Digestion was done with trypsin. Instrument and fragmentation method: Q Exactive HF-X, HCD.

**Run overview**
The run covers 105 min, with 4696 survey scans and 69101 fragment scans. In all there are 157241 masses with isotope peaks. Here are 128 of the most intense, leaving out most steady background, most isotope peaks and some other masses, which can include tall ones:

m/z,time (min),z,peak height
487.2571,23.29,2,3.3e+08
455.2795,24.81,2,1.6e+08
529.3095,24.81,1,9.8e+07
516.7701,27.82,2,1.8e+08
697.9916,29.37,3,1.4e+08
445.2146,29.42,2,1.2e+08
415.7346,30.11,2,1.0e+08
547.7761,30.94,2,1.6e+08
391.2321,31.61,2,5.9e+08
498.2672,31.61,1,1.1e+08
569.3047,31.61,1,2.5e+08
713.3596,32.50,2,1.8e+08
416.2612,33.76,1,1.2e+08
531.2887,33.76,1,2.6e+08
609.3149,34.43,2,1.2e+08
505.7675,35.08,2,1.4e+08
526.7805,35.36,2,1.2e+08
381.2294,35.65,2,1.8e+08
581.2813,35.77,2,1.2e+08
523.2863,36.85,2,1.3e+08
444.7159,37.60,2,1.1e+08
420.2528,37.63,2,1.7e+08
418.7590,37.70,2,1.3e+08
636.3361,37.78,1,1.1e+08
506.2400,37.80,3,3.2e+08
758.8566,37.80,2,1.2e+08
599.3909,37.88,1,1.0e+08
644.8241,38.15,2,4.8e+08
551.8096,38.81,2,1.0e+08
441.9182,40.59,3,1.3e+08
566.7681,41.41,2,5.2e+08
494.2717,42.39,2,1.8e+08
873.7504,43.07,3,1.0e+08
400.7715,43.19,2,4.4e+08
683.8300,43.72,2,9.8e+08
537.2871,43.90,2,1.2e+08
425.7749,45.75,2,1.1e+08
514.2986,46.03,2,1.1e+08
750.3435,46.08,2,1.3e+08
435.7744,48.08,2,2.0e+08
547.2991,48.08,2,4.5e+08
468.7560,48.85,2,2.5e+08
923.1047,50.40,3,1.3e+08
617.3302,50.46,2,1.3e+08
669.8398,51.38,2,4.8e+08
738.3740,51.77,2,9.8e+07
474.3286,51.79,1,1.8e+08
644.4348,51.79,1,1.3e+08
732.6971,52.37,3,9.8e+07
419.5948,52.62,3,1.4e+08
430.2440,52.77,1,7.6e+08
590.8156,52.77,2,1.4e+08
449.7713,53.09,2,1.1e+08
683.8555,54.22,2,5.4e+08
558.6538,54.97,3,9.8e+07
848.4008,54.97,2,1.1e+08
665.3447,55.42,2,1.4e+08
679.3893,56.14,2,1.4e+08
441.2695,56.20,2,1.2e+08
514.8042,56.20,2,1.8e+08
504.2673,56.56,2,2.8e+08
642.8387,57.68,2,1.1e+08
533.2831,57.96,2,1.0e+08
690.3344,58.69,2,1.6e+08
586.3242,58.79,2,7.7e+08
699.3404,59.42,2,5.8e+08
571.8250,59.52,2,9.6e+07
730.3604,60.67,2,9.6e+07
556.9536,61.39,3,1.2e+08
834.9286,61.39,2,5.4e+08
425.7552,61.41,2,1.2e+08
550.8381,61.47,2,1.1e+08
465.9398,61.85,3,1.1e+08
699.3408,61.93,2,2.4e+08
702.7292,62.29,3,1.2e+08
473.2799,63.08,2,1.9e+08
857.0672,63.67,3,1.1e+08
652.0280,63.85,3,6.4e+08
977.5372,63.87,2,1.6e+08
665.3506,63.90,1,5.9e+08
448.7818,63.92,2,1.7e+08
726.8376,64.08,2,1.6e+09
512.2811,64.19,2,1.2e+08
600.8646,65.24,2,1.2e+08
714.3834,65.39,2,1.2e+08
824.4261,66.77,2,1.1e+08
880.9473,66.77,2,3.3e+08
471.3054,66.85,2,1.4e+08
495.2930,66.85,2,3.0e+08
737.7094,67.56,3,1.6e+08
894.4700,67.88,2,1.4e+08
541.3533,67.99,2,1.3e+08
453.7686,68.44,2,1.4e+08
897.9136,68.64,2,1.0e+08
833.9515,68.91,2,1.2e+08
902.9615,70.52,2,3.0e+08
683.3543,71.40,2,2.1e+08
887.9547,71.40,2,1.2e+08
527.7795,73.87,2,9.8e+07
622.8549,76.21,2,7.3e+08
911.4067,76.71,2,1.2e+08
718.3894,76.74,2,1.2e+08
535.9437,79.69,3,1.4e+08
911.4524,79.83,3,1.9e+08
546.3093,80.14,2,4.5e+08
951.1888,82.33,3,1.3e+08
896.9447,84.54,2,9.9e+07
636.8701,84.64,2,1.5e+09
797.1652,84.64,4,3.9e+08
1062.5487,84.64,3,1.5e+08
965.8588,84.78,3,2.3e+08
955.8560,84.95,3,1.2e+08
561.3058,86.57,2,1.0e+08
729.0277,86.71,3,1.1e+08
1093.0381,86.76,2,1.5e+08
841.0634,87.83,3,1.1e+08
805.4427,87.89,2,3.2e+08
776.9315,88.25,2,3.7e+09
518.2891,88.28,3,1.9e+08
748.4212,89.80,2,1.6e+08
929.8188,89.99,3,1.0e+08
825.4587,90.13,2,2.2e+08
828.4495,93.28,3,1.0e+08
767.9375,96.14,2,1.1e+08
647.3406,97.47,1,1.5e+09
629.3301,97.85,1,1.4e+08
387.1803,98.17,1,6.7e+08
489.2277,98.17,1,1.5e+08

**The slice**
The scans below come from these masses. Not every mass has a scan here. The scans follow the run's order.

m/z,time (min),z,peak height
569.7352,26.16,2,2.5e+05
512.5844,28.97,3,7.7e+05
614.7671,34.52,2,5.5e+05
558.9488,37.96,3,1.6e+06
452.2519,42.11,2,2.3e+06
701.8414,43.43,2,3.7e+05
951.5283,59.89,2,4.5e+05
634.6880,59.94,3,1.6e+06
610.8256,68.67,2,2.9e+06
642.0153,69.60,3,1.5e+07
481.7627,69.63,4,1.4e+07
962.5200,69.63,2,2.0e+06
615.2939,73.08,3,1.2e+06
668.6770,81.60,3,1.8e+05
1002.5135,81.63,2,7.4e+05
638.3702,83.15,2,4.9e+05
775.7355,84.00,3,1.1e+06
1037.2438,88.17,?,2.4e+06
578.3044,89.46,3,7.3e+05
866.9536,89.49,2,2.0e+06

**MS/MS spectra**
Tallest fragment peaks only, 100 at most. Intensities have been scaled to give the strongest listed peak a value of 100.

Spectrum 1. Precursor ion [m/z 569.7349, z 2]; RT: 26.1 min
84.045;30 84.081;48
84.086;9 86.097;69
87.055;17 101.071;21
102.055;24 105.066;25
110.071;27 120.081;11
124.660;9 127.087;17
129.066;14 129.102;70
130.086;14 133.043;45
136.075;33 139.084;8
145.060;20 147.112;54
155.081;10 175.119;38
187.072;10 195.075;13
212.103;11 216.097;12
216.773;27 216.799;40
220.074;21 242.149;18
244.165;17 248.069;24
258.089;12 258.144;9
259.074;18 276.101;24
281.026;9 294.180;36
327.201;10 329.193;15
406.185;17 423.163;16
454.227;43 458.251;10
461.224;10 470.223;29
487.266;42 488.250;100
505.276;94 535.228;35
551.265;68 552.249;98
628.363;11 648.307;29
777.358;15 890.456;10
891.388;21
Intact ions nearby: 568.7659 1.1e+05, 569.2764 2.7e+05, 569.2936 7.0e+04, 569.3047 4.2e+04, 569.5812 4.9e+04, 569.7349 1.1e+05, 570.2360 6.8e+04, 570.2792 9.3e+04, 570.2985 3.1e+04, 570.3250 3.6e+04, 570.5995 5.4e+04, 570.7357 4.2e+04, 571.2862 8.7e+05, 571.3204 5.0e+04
Fragment ions: 175.119 y1; 406.185 y3; 535.228 y4; 648.307 y5; 777.358 y6; 891.388 y7; 248.069 b2; 133.043 a1; 220.074 a2; 84.045 imm E-H2O; 86.097 imm L/I; 87.055 imm N; 102.055 imm E
Top candidate: C[Carbamidomethyl]SNELEC[Carbamidomethyl]AR
Estimated probability: 0.95

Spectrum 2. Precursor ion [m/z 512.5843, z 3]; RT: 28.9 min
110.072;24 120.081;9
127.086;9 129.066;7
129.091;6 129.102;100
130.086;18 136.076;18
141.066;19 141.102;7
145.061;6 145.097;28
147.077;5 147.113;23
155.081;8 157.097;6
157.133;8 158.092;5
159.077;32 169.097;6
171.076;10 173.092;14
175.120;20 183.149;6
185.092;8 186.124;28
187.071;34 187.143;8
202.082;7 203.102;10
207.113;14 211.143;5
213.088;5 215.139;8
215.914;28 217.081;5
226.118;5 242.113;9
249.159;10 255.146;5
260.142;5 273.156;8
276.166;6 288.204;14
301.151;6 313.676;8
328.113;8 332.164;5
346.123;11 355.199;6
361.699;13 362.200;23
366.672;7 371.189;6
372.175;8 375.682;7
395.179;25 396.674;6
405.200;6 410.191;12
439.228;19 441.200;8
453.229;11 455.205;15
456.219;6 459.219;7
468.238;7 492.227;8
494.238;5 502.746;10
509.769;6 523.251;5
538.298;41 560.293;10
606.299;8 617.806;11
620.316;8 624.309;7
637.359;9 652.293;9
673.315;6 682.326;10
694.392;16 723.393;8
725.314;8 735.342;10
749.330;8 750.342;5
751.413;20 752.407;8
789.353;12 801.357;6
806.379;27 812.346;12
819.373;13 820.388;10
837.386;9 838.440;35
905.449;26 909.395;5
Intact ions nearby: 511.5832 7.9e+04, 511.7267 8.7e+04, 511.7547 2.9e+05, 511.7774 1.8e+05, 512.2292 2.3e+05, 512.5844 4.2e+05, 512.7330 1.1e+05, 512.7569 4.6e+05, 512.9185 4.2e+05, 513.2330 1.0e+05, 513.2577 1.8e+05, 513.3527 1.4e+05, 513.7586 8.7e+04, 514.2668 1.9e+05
Fragment ions: 147.113 y1; 492.227 y4; 620.316 y5; 735.342 y6; 806.379 y7; 905.449 y8; 453.229 y8^2; 509.769 y9^2; 560.293 y10^2; 617.806 y11^2; 682.326 y12^2; 173.092 b2; 129.102 y1-H2O; 130.086 y1-NH3; 789.353 y7-NH3; 395.179 y7-NH3^2; 673.315 y12-H2O^2; 155.081 b2-H2O; 145.097 a2; 328.113 int. TED-H2O; 346.123 int. TED
Top candidate: ATEDTIVADKNC[Carbamidomethyl]AK
Estimated probability: 0.99

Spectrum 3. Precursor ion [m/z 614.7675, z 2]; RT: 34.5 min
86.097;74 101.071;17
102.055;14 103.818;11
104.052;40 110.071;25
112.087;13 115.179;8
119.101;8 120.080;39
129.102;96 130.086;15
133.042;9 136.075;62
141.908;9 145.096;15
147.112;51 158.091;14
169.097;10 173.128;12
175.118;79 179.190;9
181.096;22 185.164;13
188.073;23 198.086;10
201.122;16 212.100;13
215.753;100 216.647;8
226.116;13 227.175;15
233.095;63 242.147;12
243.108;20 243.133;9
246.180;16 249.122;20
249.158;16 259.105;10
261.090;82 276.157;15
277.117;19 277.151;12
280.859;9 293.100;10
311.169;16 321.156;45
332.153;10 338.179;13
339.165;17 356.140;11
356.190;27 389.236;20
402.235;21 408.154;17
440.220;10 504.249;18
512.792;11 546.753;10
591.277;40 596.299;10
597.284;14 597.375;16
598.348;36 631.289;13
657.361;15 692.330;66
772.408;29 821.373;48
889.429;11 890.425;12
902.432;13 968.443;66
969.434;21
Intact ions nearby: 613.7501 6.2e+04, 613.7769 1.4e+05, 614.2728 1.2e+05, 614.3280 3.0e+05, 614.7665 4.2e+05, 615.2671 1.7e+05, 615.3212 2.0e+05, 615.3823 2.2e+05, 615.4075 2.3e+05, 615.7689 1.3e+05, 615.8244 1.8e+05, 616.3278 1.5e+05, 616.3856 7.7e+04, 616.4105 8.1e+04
Fragment ions: 175.118 y1; 504.249 y5; 591.277 y6; 692.330 y7; 821.373 y8; 968.443 y9; 261.090 b2; 408.154 b3; 158.091 y1-NH3; 233.095 a2; 101.071 imm Q; 102.055 imm E; 104.052 imm M; 112.087 imm R-NH3; 120.080 imm F
Top candidate: MEFETSGSGQR
Estimated probability: 0.95

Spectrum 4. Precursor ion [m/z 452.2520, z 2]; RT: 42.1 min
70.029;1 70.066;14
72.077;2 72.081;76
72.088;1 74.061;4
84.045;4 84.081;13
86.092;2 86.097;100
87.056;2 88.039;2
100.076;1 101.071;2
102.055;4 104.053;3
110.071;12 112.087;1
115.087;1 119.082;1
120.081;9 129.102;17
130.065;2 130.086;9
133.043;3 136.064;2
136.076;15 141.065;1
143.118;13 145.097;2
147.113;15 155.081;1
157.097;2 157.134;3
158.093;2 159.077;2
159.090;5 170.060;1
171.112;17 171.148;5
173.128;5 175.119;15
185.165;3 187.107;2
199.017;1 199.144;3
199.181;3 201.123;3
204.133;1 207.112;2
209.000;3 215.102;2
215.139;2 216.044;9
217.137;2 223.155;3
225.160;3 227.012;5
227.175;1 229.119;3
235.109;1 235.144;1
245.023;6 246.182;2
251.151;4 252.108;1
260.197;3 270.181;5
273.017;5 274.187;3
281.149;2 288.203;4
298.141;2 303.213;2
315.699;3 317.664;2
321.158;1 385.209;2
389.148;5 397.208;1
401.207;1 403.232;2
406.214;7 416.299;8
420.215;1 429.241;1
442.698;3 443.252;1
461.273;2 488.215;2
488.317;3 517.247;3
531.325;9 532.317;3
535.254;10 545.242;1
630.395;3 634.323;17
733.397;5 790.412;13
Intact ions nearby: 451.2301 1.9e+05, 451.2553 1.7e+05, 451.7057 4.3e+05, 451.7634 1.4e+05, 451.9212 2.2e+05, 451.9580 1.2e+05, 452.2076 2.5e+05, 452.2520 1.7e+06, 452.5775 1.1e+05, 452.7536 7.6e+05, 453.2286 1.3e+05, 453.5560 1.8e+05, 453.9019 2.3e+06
Fragment ions: 147.113 y1; 246.182 y2; 406.214 y3; 535.254 y4; 634.323 y5; 317.664 y5^2; 733.397 y6; 790.412 y7; 171.112 b2; 270.181 b3; 129.102 y1-H2O; 130.086 y1-NH3; 517.247 y4-H2O; 143.118 a2; 157.097 int. GV; 171.148 int. VV-CO; 199.144 int. VV; 201.123 int. VE-CO; 229.119 int. VE; 385.209 int. GVVE; 389.148 int. VEC[Carbamidomethyl]; 488.215 int. VVEC[Carbamidomethyl]; 72.081 imm V; 84.045 imm E-H2O; 84.081 imm K-NH3; 86.097 imm L/I; 102.055 imm E; 133.043 imm C(cam)
Top candidate: LGVVEC[Carbamidomethyl]VK
Estimated probability: 0.98

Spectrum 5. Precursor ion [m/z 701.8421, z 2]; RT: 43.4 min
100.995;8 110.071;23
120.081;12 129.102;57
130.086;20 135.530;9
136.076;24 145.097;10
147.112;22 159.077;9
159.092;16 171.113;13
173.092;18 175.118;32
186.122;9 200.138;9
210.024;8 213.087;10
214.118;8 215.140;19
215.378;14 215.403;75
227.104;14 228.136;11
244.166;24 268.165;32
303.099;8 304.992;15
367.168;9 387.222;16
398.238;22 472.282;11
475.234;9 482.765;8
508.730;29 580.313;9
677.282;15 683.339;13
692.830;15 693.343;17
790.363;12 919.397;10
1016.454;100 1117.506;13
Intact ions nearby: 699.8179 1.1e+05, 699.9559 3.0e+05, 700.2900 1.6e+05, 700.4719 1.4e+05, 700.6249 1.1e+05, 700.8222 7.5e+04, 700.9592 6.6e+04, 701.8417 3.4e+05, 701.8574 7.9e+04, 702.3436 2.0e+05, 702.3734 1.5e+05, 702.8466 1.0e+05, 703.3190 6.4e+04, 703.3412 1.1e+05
Fragment ions: 175.118 y1; 677.282 y5; 790.363 y6; 919.397 y7; 1016.454 y8; 508.730 y8^2; 1117.506 y9; 173.092 b2; 387.222 b4; 268.165 b3-H2O; 145.097 a2; 692.830 precursor-H2O^2
Top candidate: ATLTPEIC[Carbamidomethyl]NNNR
Estimated probability: 0.99

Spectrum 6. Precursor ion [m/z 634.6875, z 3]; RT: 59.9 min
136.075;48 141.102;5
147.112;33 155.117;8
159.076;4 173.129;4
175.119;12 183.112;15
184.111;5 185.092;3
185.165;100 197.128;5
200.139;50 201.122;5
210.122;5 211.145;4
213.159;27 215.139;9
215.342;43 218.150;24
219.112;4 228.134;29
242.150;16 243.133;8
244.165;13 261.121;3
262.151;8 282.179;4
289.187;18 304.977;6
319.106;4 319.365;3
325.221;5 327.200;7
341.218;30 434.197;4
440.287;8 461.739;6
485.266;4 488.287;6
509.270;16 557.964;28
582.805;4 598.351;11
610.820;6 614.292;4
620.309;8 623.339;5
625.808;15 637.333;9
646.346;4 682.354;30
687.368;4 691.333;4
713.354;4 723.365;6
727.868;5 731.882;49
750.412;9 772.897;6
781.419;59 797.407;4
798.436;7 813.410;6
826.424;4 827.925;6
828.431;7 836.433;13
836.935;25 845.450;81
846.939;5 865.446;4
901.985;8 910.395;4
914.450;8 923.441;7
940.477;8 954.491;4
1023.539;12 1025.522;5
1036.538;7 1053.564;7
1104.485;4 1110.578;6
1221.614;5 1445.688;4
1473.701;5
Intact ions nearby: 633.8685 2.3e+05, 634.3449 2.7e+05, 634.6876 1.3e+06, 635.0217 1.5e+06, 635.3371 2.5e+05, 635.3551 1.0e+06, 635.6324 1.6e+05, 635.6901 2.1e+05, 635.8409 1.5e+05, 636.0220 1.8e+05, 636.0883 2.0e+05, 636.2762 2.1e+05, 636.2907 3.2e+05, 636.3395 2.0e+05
Fragment ions: 147.112 y1; 218.150 y2; 289.187 y3; 509.270 y5; 637.333 y6; 750.412 y7; 865.446 y8; 625.808 y11^2; 682.354 y12^2; 731.882 y13^2; 781.419 y14^2; 845.450 y15^2; 901.985 y16^2; 213.159 b2; 341.218 b3; 440.287 b4; 200.139 y2-H2O; 201.122 y2-NH3; 620.309 y6-NH3; 723.365 y13-NH3^2; 772.897 y14-NH3^2; 836.433 y15-H2O^2; 836.935 y15-NH3^2; 798.436 b14-H2O^2; 185.165 a2; 228.134 int. QV; 242.150 int. IQ; 327.200 int. QVV; 136.075 imm Y
Top candidate: VIQVVINRDDIQGYAAK
Estimated probability: 0.99

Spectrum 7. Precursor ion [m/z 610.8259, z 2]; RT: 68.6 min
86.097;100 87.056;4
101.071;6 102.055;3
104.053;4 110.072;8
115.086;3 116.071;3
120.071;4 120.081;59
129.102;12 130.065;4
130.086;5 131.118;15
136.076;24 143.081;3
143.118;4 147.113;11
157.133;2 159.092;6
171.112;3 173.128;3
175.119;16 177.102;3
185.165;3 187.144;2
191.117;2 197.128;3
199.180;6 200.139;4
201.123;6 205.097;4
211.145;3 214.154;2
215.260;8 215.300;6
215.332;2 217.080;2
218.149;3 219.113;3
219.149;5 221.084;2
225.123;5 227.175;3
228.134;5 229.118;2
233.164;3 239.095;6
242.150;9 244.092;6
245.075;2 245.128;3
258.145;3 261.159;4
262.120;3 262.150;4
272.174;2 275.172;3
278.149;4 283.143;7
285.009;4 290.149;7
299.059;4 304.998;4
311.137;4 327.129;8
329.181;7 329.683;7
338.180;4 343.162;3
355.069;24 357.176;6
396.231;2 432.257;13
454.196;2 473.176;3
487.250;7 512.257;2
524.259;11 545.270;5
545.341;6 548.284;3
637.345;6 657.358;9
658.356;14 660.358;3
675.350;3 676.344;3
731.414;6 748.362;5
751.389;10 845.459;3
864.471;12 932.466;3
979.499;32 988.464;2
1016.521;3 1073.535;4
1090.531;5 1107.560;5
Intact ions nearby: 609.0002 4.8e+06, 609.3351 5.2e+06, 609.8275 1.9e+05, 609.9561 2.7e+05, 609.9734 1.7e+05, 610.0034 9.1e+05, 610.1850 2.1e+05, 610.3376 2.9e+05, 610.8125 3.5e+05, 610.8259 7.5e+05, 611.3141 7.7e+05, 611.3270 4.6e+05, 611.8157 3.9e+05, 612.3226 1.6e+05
Fragment ions: 175.119 y1; 338.180 y2; 524.259 y3; 637.345 y4; 751.389 y5; 864.471 y6; 979.499 y7; 1107.560 y8; 242.150 b2; 357.176 b3; 1090.531 y8-NH3; 225.123 b2-NH3; 214.154 a2; 329.181 a3; 343.162 int. DLN; 86.097 imm L/I; 87.056 imm N; 101.071 imm Q; 136.076 imm Y; 159.092 imm W
Top candidate: IQDLNIWYR
Estimated probability: 0.99

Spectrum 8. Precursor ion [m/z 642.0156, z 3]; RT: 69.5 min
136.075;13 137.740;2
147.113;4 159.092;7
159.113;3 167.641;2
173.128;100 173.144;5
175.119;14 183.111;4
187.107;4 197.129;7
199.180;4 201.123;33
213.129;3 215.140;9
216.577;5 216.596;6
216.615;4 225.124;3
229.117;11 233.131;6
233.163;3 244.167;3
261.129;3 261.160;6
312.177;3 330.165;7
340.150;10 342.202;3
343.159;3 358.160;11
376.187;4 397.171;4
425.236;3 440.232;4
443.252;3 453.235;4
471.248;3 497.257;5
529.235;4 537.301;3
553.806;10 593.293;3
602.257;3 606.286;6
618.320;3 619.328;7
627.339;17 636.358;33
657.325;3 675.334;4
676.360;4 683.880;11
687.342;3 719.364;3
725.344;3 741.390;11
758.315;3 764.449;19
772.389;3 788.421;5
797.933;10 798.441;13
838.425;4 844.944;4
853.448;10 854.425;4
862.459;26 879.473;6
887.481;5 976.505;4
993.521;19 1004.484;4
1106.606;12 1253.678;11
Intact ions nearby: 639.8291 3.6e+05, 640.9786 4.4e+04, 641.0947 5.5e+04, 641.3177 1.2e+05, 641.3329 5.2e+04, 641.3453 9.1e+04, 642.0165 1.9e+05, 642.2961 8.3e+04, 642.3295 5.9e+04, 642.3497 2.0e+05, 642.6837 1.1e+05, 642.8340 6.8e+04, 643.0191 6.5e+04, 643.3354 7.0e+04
Fragment ions: 175.119 y1; 312.177 y2; 440.232 y3; 636.358 y5; 764.449 y6; 879.473 y7; 993.521 y8; 497.257 y8^2; 1106.606 y9; 553.806 y9^2; 1253.678 y10; 627.339 y10^2; 683.880 y11^2; 741.390 y12^2; 797.933 y13^2; 862.459 y14^2; 201.123 b2; 330.165 b3; 443.252 b4; 619.328 y5-NH3; 976.505 y8-NH3; 853.448 y14-H2O^2; 183.111 b2-H2O; 425.236 b4-H2O; 173.128 a2; 197.129 int. PV; 229.117 int. VE; 233.163 int. IF-CO; 261.160 int. IF; 340.150 int. ELD-H2O; 342.202 int. VEL; 343.159 int. LND; 358.160 int. ELD; 376.187 int. DIF; 798.441 y13^2 13C
Top candidate: TVELDIFLNDKPVQHR
Estimated probability: 0.99

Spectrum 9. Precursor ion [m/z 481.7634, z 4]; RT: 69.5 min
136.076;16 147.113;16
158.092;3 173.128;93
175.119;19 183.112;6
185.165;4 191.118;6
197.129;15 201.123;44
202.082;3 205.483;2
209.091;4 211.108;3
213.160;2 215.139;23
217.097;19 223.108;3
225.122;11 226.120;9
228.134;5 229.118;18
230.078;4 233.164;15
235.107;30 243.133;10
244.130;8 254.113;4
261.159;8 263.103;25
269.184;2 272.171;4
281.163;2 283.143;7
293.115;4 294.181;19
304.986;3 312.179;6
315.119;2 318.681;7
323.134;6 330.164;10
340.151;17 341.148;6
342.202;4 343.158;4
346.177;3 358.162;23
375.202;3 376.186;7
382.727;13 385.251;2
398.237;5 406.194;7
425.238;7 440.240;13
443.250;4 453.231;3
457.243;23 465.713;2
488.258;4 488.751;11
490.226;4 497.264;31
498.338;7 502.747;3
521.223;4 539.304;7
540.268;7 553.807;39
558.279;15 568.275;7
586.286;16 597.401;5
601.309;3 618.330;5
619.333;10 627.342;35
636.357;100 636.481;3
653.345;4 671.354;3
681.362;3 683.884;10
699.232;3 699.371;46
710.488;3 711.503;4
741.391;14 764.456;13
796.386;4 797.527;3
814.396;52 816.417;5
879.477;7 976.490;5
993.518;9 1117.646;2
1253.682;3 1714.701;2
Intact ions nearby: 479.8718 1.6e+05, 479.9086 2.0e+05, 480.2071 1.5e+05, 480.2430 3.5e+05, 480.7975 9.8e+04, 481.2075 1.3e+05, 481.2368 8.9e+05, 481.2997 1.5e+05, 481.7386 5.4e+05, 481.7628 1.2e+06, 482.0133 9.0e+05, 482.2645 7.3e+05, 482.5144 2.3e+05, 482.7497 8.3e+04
Same neutral mass as scan 8, at another charge and at about the same time. The peaks in common include scan 8's y7, y8, y8^2, y9^2, y10, y10^2, y11^2 and y12^2.
Fragment ions: 175.119 y1; 312.179 y2; 440.240 y3; 539.304 y4; 636.357 y5; 318.681 y5^2; 764.456 y6; 382.727 y6^2; 879.477 y7; 993.518 y8; 497.264 y8^2; 553.807 y9^2; 1253.682 y10; 627.342 y10^2; 683.884 y11^2; 741.391 y12^2; 201.123 b2; 330.164 b3; 443.250 b4; 558.279 b5; 671.354 b6; 158.092 y1-NH3; 619.333 y5-NH3; 976.490 y8-NH3; 488.258 y8-H2O^2; 488.751 y8-NH3^2; 618.330 y10-H2O^2; 183.112 b2-H2O; 425.238 b4-H2O; 540.268 b5-H2O; 653.345 b6-H2O; 173.128 a2; 197.129 int. PV; 202.082 int. ND-CO; 211.108 int. VE-H2O; 215.139 int. EL-CO; 225.122 int. EL-H2O; 228.134 int. LN; 229.118 int. VE; 230.078 int. ND; 233.164 int. IF-CO; 243.133 int. EL; 244.130 int. DK; 261.159 int. IF; 340.151 int. ELD-H2O; 342.202 int. VEL; 343.158 int. LND; 358.162 int. ELD; 375.202 int. FLN; 376.186 int. DIF; 490.226 int. FLND
Top candidate: TVELDIFLNDKPVQHR
Estimated probability: 0.99

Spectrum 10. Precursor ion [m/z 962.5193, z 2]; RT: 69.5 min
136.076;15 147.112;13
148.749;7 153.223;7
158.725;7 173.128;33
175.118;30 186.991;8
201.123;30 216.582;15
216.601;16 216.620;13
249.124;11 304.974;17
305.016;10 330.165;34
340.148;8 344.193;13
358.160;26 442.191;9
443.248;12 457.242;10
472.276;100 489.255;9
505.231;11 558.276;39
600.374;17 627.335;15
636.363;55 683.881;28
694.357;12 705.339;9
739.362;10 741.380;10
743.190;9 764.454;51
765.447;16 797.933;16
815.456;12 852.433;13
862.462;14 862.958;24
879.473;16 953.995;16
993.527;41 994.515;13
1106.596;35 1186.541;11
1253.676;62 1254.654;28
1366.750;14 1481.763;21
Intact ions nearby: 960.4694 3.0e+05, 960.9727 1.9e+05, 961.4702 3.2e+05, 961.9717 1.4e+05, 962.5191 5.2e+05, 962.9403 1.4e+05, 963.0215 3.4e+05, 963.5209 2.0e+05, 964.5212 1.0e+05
Same neutral mass as scan 9, in a different charge state and at about the same time. The peaks in common include scan 9's y1, y5, y6, y7, y8, y10, y10^2 and y11^2.
Fragment ions: 175.118 y1; 636.363 y5; 764.454 y6; 879.473 y7; 993.527 y8; 1106.596 y9; 1253.676 y10; 627.335 y10^2; 1366.750 y11; 683.881 y11^2; 1481.763 y12; 797.933 y13^2; 862.462 y14^2; 201.123 b2; 330.165 b3; 443.248 b4; 558.276 b5; 173.128 a2; 953.995 precursor-NH3^2; 340.148 int. ELD-H2O; 358.160 int. ELD; 862.958 y14^2 13C
Top candidate: TVELDIFLNDKPVQHR
Estimated probability: 0.99

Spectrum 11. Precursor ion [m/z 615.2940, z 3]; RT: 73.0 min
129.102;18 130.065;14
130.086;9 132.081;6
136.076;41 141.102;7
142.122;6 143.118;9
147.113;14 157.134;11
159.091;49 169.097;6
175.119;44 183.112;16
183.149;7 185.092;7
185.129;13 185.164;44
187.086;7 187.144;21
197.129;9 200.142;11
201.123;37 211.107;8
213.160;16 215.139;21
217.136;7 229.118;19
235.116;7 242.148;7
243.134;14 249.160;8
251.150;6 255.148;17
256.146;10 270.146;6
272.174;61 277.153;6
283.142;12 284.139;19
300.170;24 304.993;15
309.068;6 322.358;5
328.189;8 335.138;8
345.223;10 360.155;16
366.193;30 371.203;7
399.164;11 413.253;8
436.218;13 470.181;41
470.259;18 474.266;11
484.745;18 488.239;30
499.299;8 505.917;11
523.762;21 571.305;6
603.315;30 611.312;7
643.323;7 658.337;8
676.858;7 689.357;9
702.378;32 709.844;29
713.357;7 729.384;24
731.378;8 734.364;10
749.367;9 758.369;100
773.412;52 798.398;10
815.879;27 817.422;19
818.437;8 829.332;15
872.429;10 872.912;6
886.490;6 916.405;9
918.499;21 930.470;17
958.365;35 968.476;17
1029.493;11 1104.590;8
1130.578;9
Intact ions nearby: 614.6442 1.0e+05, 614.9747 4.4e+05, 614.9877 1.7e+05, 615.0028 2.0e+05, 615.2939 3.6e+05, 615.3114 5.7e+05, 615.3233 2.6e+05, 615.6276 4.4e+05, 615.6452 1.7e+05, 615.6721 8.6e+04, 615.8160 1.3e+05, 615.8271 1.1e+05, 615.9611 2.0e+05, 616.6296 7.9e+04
Fragment ions: 175.119 y1; 345.223 y3; 474.266 y4; 603.315 y5; 702.378 y6; 773.412 y7; 886.490 y8; 1130.578 y10; 470.181 b4; 829.332 b7; 958.365 b8
Top candidate: HSMNPFDEIAVEEAVR
Estimated probability: 0.99

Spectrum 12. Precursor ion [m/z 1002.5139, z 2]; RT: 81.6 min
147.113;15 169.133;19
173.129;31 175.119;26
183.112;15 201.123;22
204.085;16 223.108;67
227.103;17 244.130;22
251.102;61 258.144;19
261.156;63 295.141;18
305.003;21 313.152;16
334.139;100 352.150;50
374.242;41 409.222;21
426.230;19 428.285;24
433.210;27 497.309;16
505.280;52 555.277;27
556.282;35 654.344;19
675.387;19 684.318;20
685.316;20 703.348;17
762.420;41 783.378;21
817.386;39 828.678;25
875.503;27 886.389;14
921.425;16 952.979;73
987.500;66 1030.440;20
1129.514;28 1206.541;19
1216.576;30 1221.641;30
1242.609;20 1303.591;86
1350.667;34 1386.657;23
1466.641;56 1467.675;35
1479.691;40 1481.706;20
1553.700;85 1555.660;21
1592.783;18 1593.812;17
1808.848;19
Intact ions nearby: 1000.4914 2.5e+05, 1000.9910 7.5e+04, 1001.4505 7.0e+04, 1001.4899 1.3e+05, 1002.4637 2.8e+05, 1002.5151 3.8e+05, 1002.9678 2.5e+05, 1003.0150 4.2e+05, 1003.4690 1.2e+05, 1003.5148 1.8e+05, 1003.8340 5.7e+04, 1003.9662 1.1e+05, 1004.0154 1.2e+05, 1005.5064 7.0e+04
Fragment ions: 147.113 y1; 261.156 y2; 374.242 y3; 505.280 y4; 675.387 y6; 762.420 y7; 875.503 y8; 1221.641 y11; 1350.667 y12; 1479.691 y13; 1592.783 y14; 952.979 y18^2; 654.344 b7; 783.378 b8; 1030.440 b10; 1129.514 b11; 1242.609 b12; 1386.657 b14; 244.130 y2-NH3; 1481.706 b15-H2O; 169.133 a2; 258.144 int. LSG; 313.152 int. PGGT; 555.277 int. PGGTLE
Top candidate: VPGGTLEESC[Carbamidomethyl]VLSGIMLNK
Estimated probability: 0.99

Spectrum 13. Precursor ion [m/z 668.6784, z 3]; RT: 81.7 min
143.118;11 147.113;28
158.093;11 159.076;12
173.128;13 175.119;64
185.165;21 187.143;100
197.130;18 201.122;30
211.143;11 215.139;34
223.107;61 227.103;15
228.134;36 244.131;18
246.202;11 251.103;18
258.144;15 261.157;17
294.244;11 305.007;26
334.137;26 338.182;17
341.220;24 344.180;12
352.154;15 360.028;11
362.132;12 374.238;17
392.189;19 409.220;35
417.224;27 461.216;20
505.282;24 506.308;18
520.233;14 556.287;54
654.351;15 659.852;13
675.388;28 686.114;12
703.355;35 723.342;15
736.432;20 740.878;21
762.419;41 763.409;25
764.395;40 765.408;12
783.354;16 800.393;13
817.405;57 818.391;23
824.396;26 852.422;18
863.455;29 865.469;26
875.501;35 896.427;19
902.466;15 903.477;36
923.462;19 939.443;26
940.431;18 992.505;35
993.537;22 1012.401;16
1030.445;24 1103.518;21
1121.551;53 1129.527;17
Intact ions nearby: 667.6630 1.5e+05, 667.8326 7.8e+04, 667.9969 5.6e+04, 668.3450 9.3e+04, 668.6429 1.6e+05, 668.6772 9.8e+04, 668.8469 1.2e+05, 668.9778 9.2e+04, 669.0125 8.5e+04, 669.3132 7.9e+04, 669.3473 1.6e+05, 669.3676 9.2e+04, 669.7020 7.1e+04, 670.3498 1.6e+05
Same neutral mass as scan 12, at another charge and at about the same time. The peaks in common include that scan's b11, y1, y2, y3, y4, y6, y7 and y8.
Fragment ions: 147.113 y1; 261.157 y2; 374.238 y3; 505.282 y4; 675.388 y6; 762.419 y7; 875.501 y8; 197.130 b2; 654.351 b7; 1030.445 b10; 1129.527 b11; 244.131 y2-NH3; 852.422 b9-H2O
Top candidate: VPGGTLEESC[Carbamidomethyl]VLSGIMLNK
Estimated probability: 0.99

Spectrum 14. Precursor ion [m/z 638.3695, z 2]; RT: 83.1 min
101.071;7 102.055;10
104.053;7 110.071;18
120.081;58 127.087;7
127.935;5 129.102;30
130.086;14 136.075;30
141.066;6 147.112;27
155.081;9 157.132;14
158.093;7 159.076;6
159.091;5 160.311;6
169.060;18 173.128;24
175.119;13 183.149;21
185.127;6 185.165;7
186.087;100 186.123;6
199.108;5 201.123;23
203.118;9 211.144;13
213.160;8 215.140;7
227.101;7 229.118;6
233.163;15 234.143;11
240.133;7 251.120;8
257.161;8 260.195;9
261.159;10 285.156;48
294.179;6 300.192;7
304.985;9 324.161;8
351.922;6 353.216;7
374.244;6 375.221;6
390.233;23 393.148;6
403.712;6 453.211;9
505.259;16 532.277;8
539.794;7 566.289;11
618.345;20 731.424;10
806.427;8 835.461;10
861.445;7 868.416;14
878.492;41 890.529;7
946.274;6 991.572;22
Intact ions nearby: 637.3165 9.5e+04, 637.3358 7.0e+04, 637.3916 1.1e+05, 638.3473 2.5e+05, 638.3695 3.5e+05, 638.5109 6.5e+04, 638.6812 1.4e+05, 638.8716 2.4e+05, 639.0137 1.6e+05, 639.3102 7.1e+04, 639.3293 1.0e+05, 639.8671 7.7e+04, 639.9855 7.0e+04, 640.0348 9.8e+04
Fragment ions: 147.112 y1; 234.143 y2; 390.233 y4; 505.259 y5; 618.345 y6; 731.424 y7; 878.492 y8; 991.572 y9; 186.087 b2; 285.156 b3; 129.102 y1-H2O; 130.086 y1-NH3; 169.060 b2-NH3; 158.093 a2; 257.161 a3; 185.165 int. VL-CO; 201.123 int. ID-CO; 213.160 int. VL; 229.118 int. ID; 233.163 int. LF-CO; 261.159 int. LF; 374.244 int. LFI; 120.081 imm F
Top candidate: ANVLFIIDGVSK
Estimated probability: 0.99

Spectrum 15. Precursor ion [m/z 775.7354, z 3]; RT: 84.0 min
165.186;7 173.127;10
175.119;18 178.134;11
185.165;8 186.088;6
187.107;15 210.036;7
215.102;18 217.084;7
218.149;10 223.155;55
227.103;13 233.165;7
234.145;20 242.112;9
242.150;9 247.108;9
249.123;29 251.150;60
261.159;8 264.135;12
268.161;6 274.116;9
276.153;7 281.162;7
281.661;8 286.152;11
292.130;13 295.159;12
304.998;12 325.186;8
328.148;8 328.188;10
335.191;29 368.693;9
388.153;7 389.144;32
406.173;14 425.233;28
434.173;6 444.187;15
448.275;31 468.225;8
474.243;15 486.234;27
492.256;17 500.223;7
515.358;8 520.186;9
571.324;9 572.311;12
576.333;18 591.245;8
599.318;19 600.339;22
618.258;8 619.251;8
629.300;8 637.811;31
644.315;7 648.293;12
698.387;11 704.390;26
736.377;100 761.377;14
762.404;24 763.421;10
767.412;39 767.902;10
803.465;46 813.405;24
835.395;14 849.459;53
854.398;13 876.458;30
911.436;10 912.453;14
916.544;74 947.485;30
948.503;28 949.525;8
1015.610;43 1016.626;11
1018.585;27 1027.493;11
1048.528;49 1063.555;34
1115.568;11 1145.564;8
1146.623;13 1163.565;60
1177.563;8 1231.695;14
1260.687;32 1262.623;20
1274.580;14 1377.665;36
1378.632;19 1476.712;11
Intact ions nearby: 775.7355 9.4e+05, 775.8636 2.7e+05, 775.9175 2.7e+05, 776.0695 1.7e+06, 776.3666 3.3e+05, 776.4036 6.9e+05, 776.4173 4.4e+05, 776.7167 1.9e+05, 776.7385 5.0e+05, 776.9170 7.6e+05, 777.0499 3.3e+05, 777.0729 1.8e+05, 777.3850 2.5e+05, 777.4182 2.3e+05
Fragment ions: 234.145 y2; 335.191 y3; 448.275 y4; 576.333 y5; 762.404 y6; 876.458 y7; 947.485 y8; 474.243 y8^2; 1048.528 y9; 1163.565 y10; 1262.623 y11; 1377.665 y12; 1476.712 y13; 251.150 b2; 492.256 b5; 295.159 b6^2; 736.377 b7; 368.693 b7^2; 849.459 b8; 425.233 b8^2; 1063.555 b10; 1145.564 y10-H2O; 286.152 b6-H2O^2; 223.155 a2; 186.088 int. AN; 187.107 int. VD-CO; 215.102 int. VD; 233.165 int. FL-CO; 242.112 int. PGS; 242.150 int. QL; 261.159 int. FL; 328.188 int. LVD; 486.234 int. PGSPF; 500.223 int. ANWQ; 599.318 int. PGSPFL
Top candidate: HIPGSPFLVDVDTANWQLTSK
Estimated probability: 0.99

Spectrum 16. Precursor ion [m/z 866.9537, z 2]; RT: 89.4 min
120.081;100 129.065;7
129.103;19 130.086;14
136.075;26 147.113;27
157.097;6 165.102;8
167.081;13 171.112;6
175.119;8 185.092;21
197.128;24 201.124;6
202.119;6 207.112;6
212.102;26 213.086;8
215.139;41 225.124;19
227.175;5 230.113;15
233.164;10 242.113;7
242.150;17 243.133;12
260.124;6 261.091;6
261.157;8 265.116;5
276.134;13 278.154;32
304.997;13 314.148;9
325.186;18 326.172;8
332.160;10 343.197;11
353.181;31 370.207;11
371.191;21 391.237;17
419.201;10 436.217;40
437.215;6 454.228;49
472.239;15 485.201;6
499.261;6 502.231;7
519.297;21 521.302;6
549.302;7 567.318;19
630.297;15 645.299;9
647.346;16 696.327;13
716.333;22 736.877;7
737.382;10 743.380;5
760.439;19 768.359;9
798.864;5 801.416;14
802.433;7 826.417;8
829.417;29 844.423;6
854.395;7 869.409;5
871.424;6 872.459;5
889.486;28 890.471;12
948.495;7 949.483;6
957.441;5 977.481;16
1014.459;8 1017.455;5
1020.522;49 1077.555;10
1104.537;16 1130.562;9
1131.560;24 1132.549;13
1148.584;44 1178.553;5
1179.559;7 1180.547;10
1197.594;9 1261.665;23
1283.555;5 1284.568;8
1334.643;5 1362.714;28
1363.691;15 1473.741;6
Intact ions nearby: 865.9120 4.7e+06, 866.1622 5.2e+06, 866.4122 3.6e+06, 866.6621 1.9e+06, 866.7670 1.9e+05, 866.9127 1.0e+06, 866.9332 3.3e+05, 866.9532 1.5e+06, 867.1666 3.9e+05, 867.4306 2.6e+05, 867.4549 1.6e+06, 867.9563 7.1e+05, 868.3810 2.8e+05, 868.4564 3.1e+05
Fragment ions: 147.113 y1; 278.154 y2; 391.237 y3; 519.297 y4; 760.439 y6; 889.486 y7; 1020.522 y8; 1148.584 y9; 1261.665 y10; 1362.714 y11; 802.433 y13^2; 243.133 b2; 371.191 b3; 472.239 b4; 844.423 b7; 129.103 y1-H2O; 130.086 y1-NH3; 872.459 y7-NH3; 1130.562 y9-H2O; 1131.560 y9-NH3; 1473.741 y12-NH3; 736.877 y12-H2O^2; 737.382 y12-NH3^2; 225.124 b2-H2O; 353.181 b3-H2O; 454.228 b4-H2O; 567.318 b5-H2O; 826.417 b7-H2O; 1197.594 b10-NH3; 215.139 a2; 343.197 a3; 202.119 int. QT-CO; 212.102 int. QT-H2O; 230.113 int. QT; 242.150 int. IQ; 261.091 int. ME; 370.207 int. LQQ; 502.231 int. LQME
Top candidate: EIQTLQMELQQIMK
Estimated probability: 0.99

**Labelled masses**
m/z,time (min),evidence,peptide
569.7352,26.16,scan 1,C[Carbamidomethyl]SNELEC[Carbamidomethyl]AR
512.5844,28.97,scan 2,ATEDTIVADKNC[Carbamidomethyl]AK
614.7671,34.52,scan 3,MEFETSGSGQR
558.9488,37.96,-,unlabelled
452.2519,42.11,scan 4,LGVVEC[Carbamidomethyl]VK
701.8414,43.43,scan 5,ATLTPEIC[Carbamidomethyl]NNNR
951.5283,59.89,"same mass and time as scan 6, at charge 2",VIQVVINRDDIQGYAAK
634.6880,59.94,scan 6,VIQVVINRDDIQGYAAK
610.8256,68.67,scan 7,IQDLNIWYR
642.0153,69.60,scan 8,TVELDIFLNDKPVQHR
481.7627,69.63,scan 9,TVELDIFLNDKPVQHR
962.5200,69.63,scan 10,TVELDIFLNDKPVQHR
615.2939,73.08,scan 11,HSMNPFDEIAVEEAVR
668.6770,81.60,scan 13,VPGGTLEESC[Carbamidomethyl]VLSGIMLNK
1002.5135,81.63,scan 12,VPGGTLEESC[Carbamidomethyl]VLSGIMLNK
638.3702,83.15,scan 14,ANVLFIIDGVSK
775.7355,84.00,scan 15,HIPGSPFLVDVDTANWQLTSK
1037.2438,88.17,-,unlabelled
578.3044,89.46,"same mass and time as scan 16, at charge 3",EIQTLQMELQQIMK
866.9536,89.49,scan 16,EIQTLQMELQQIMK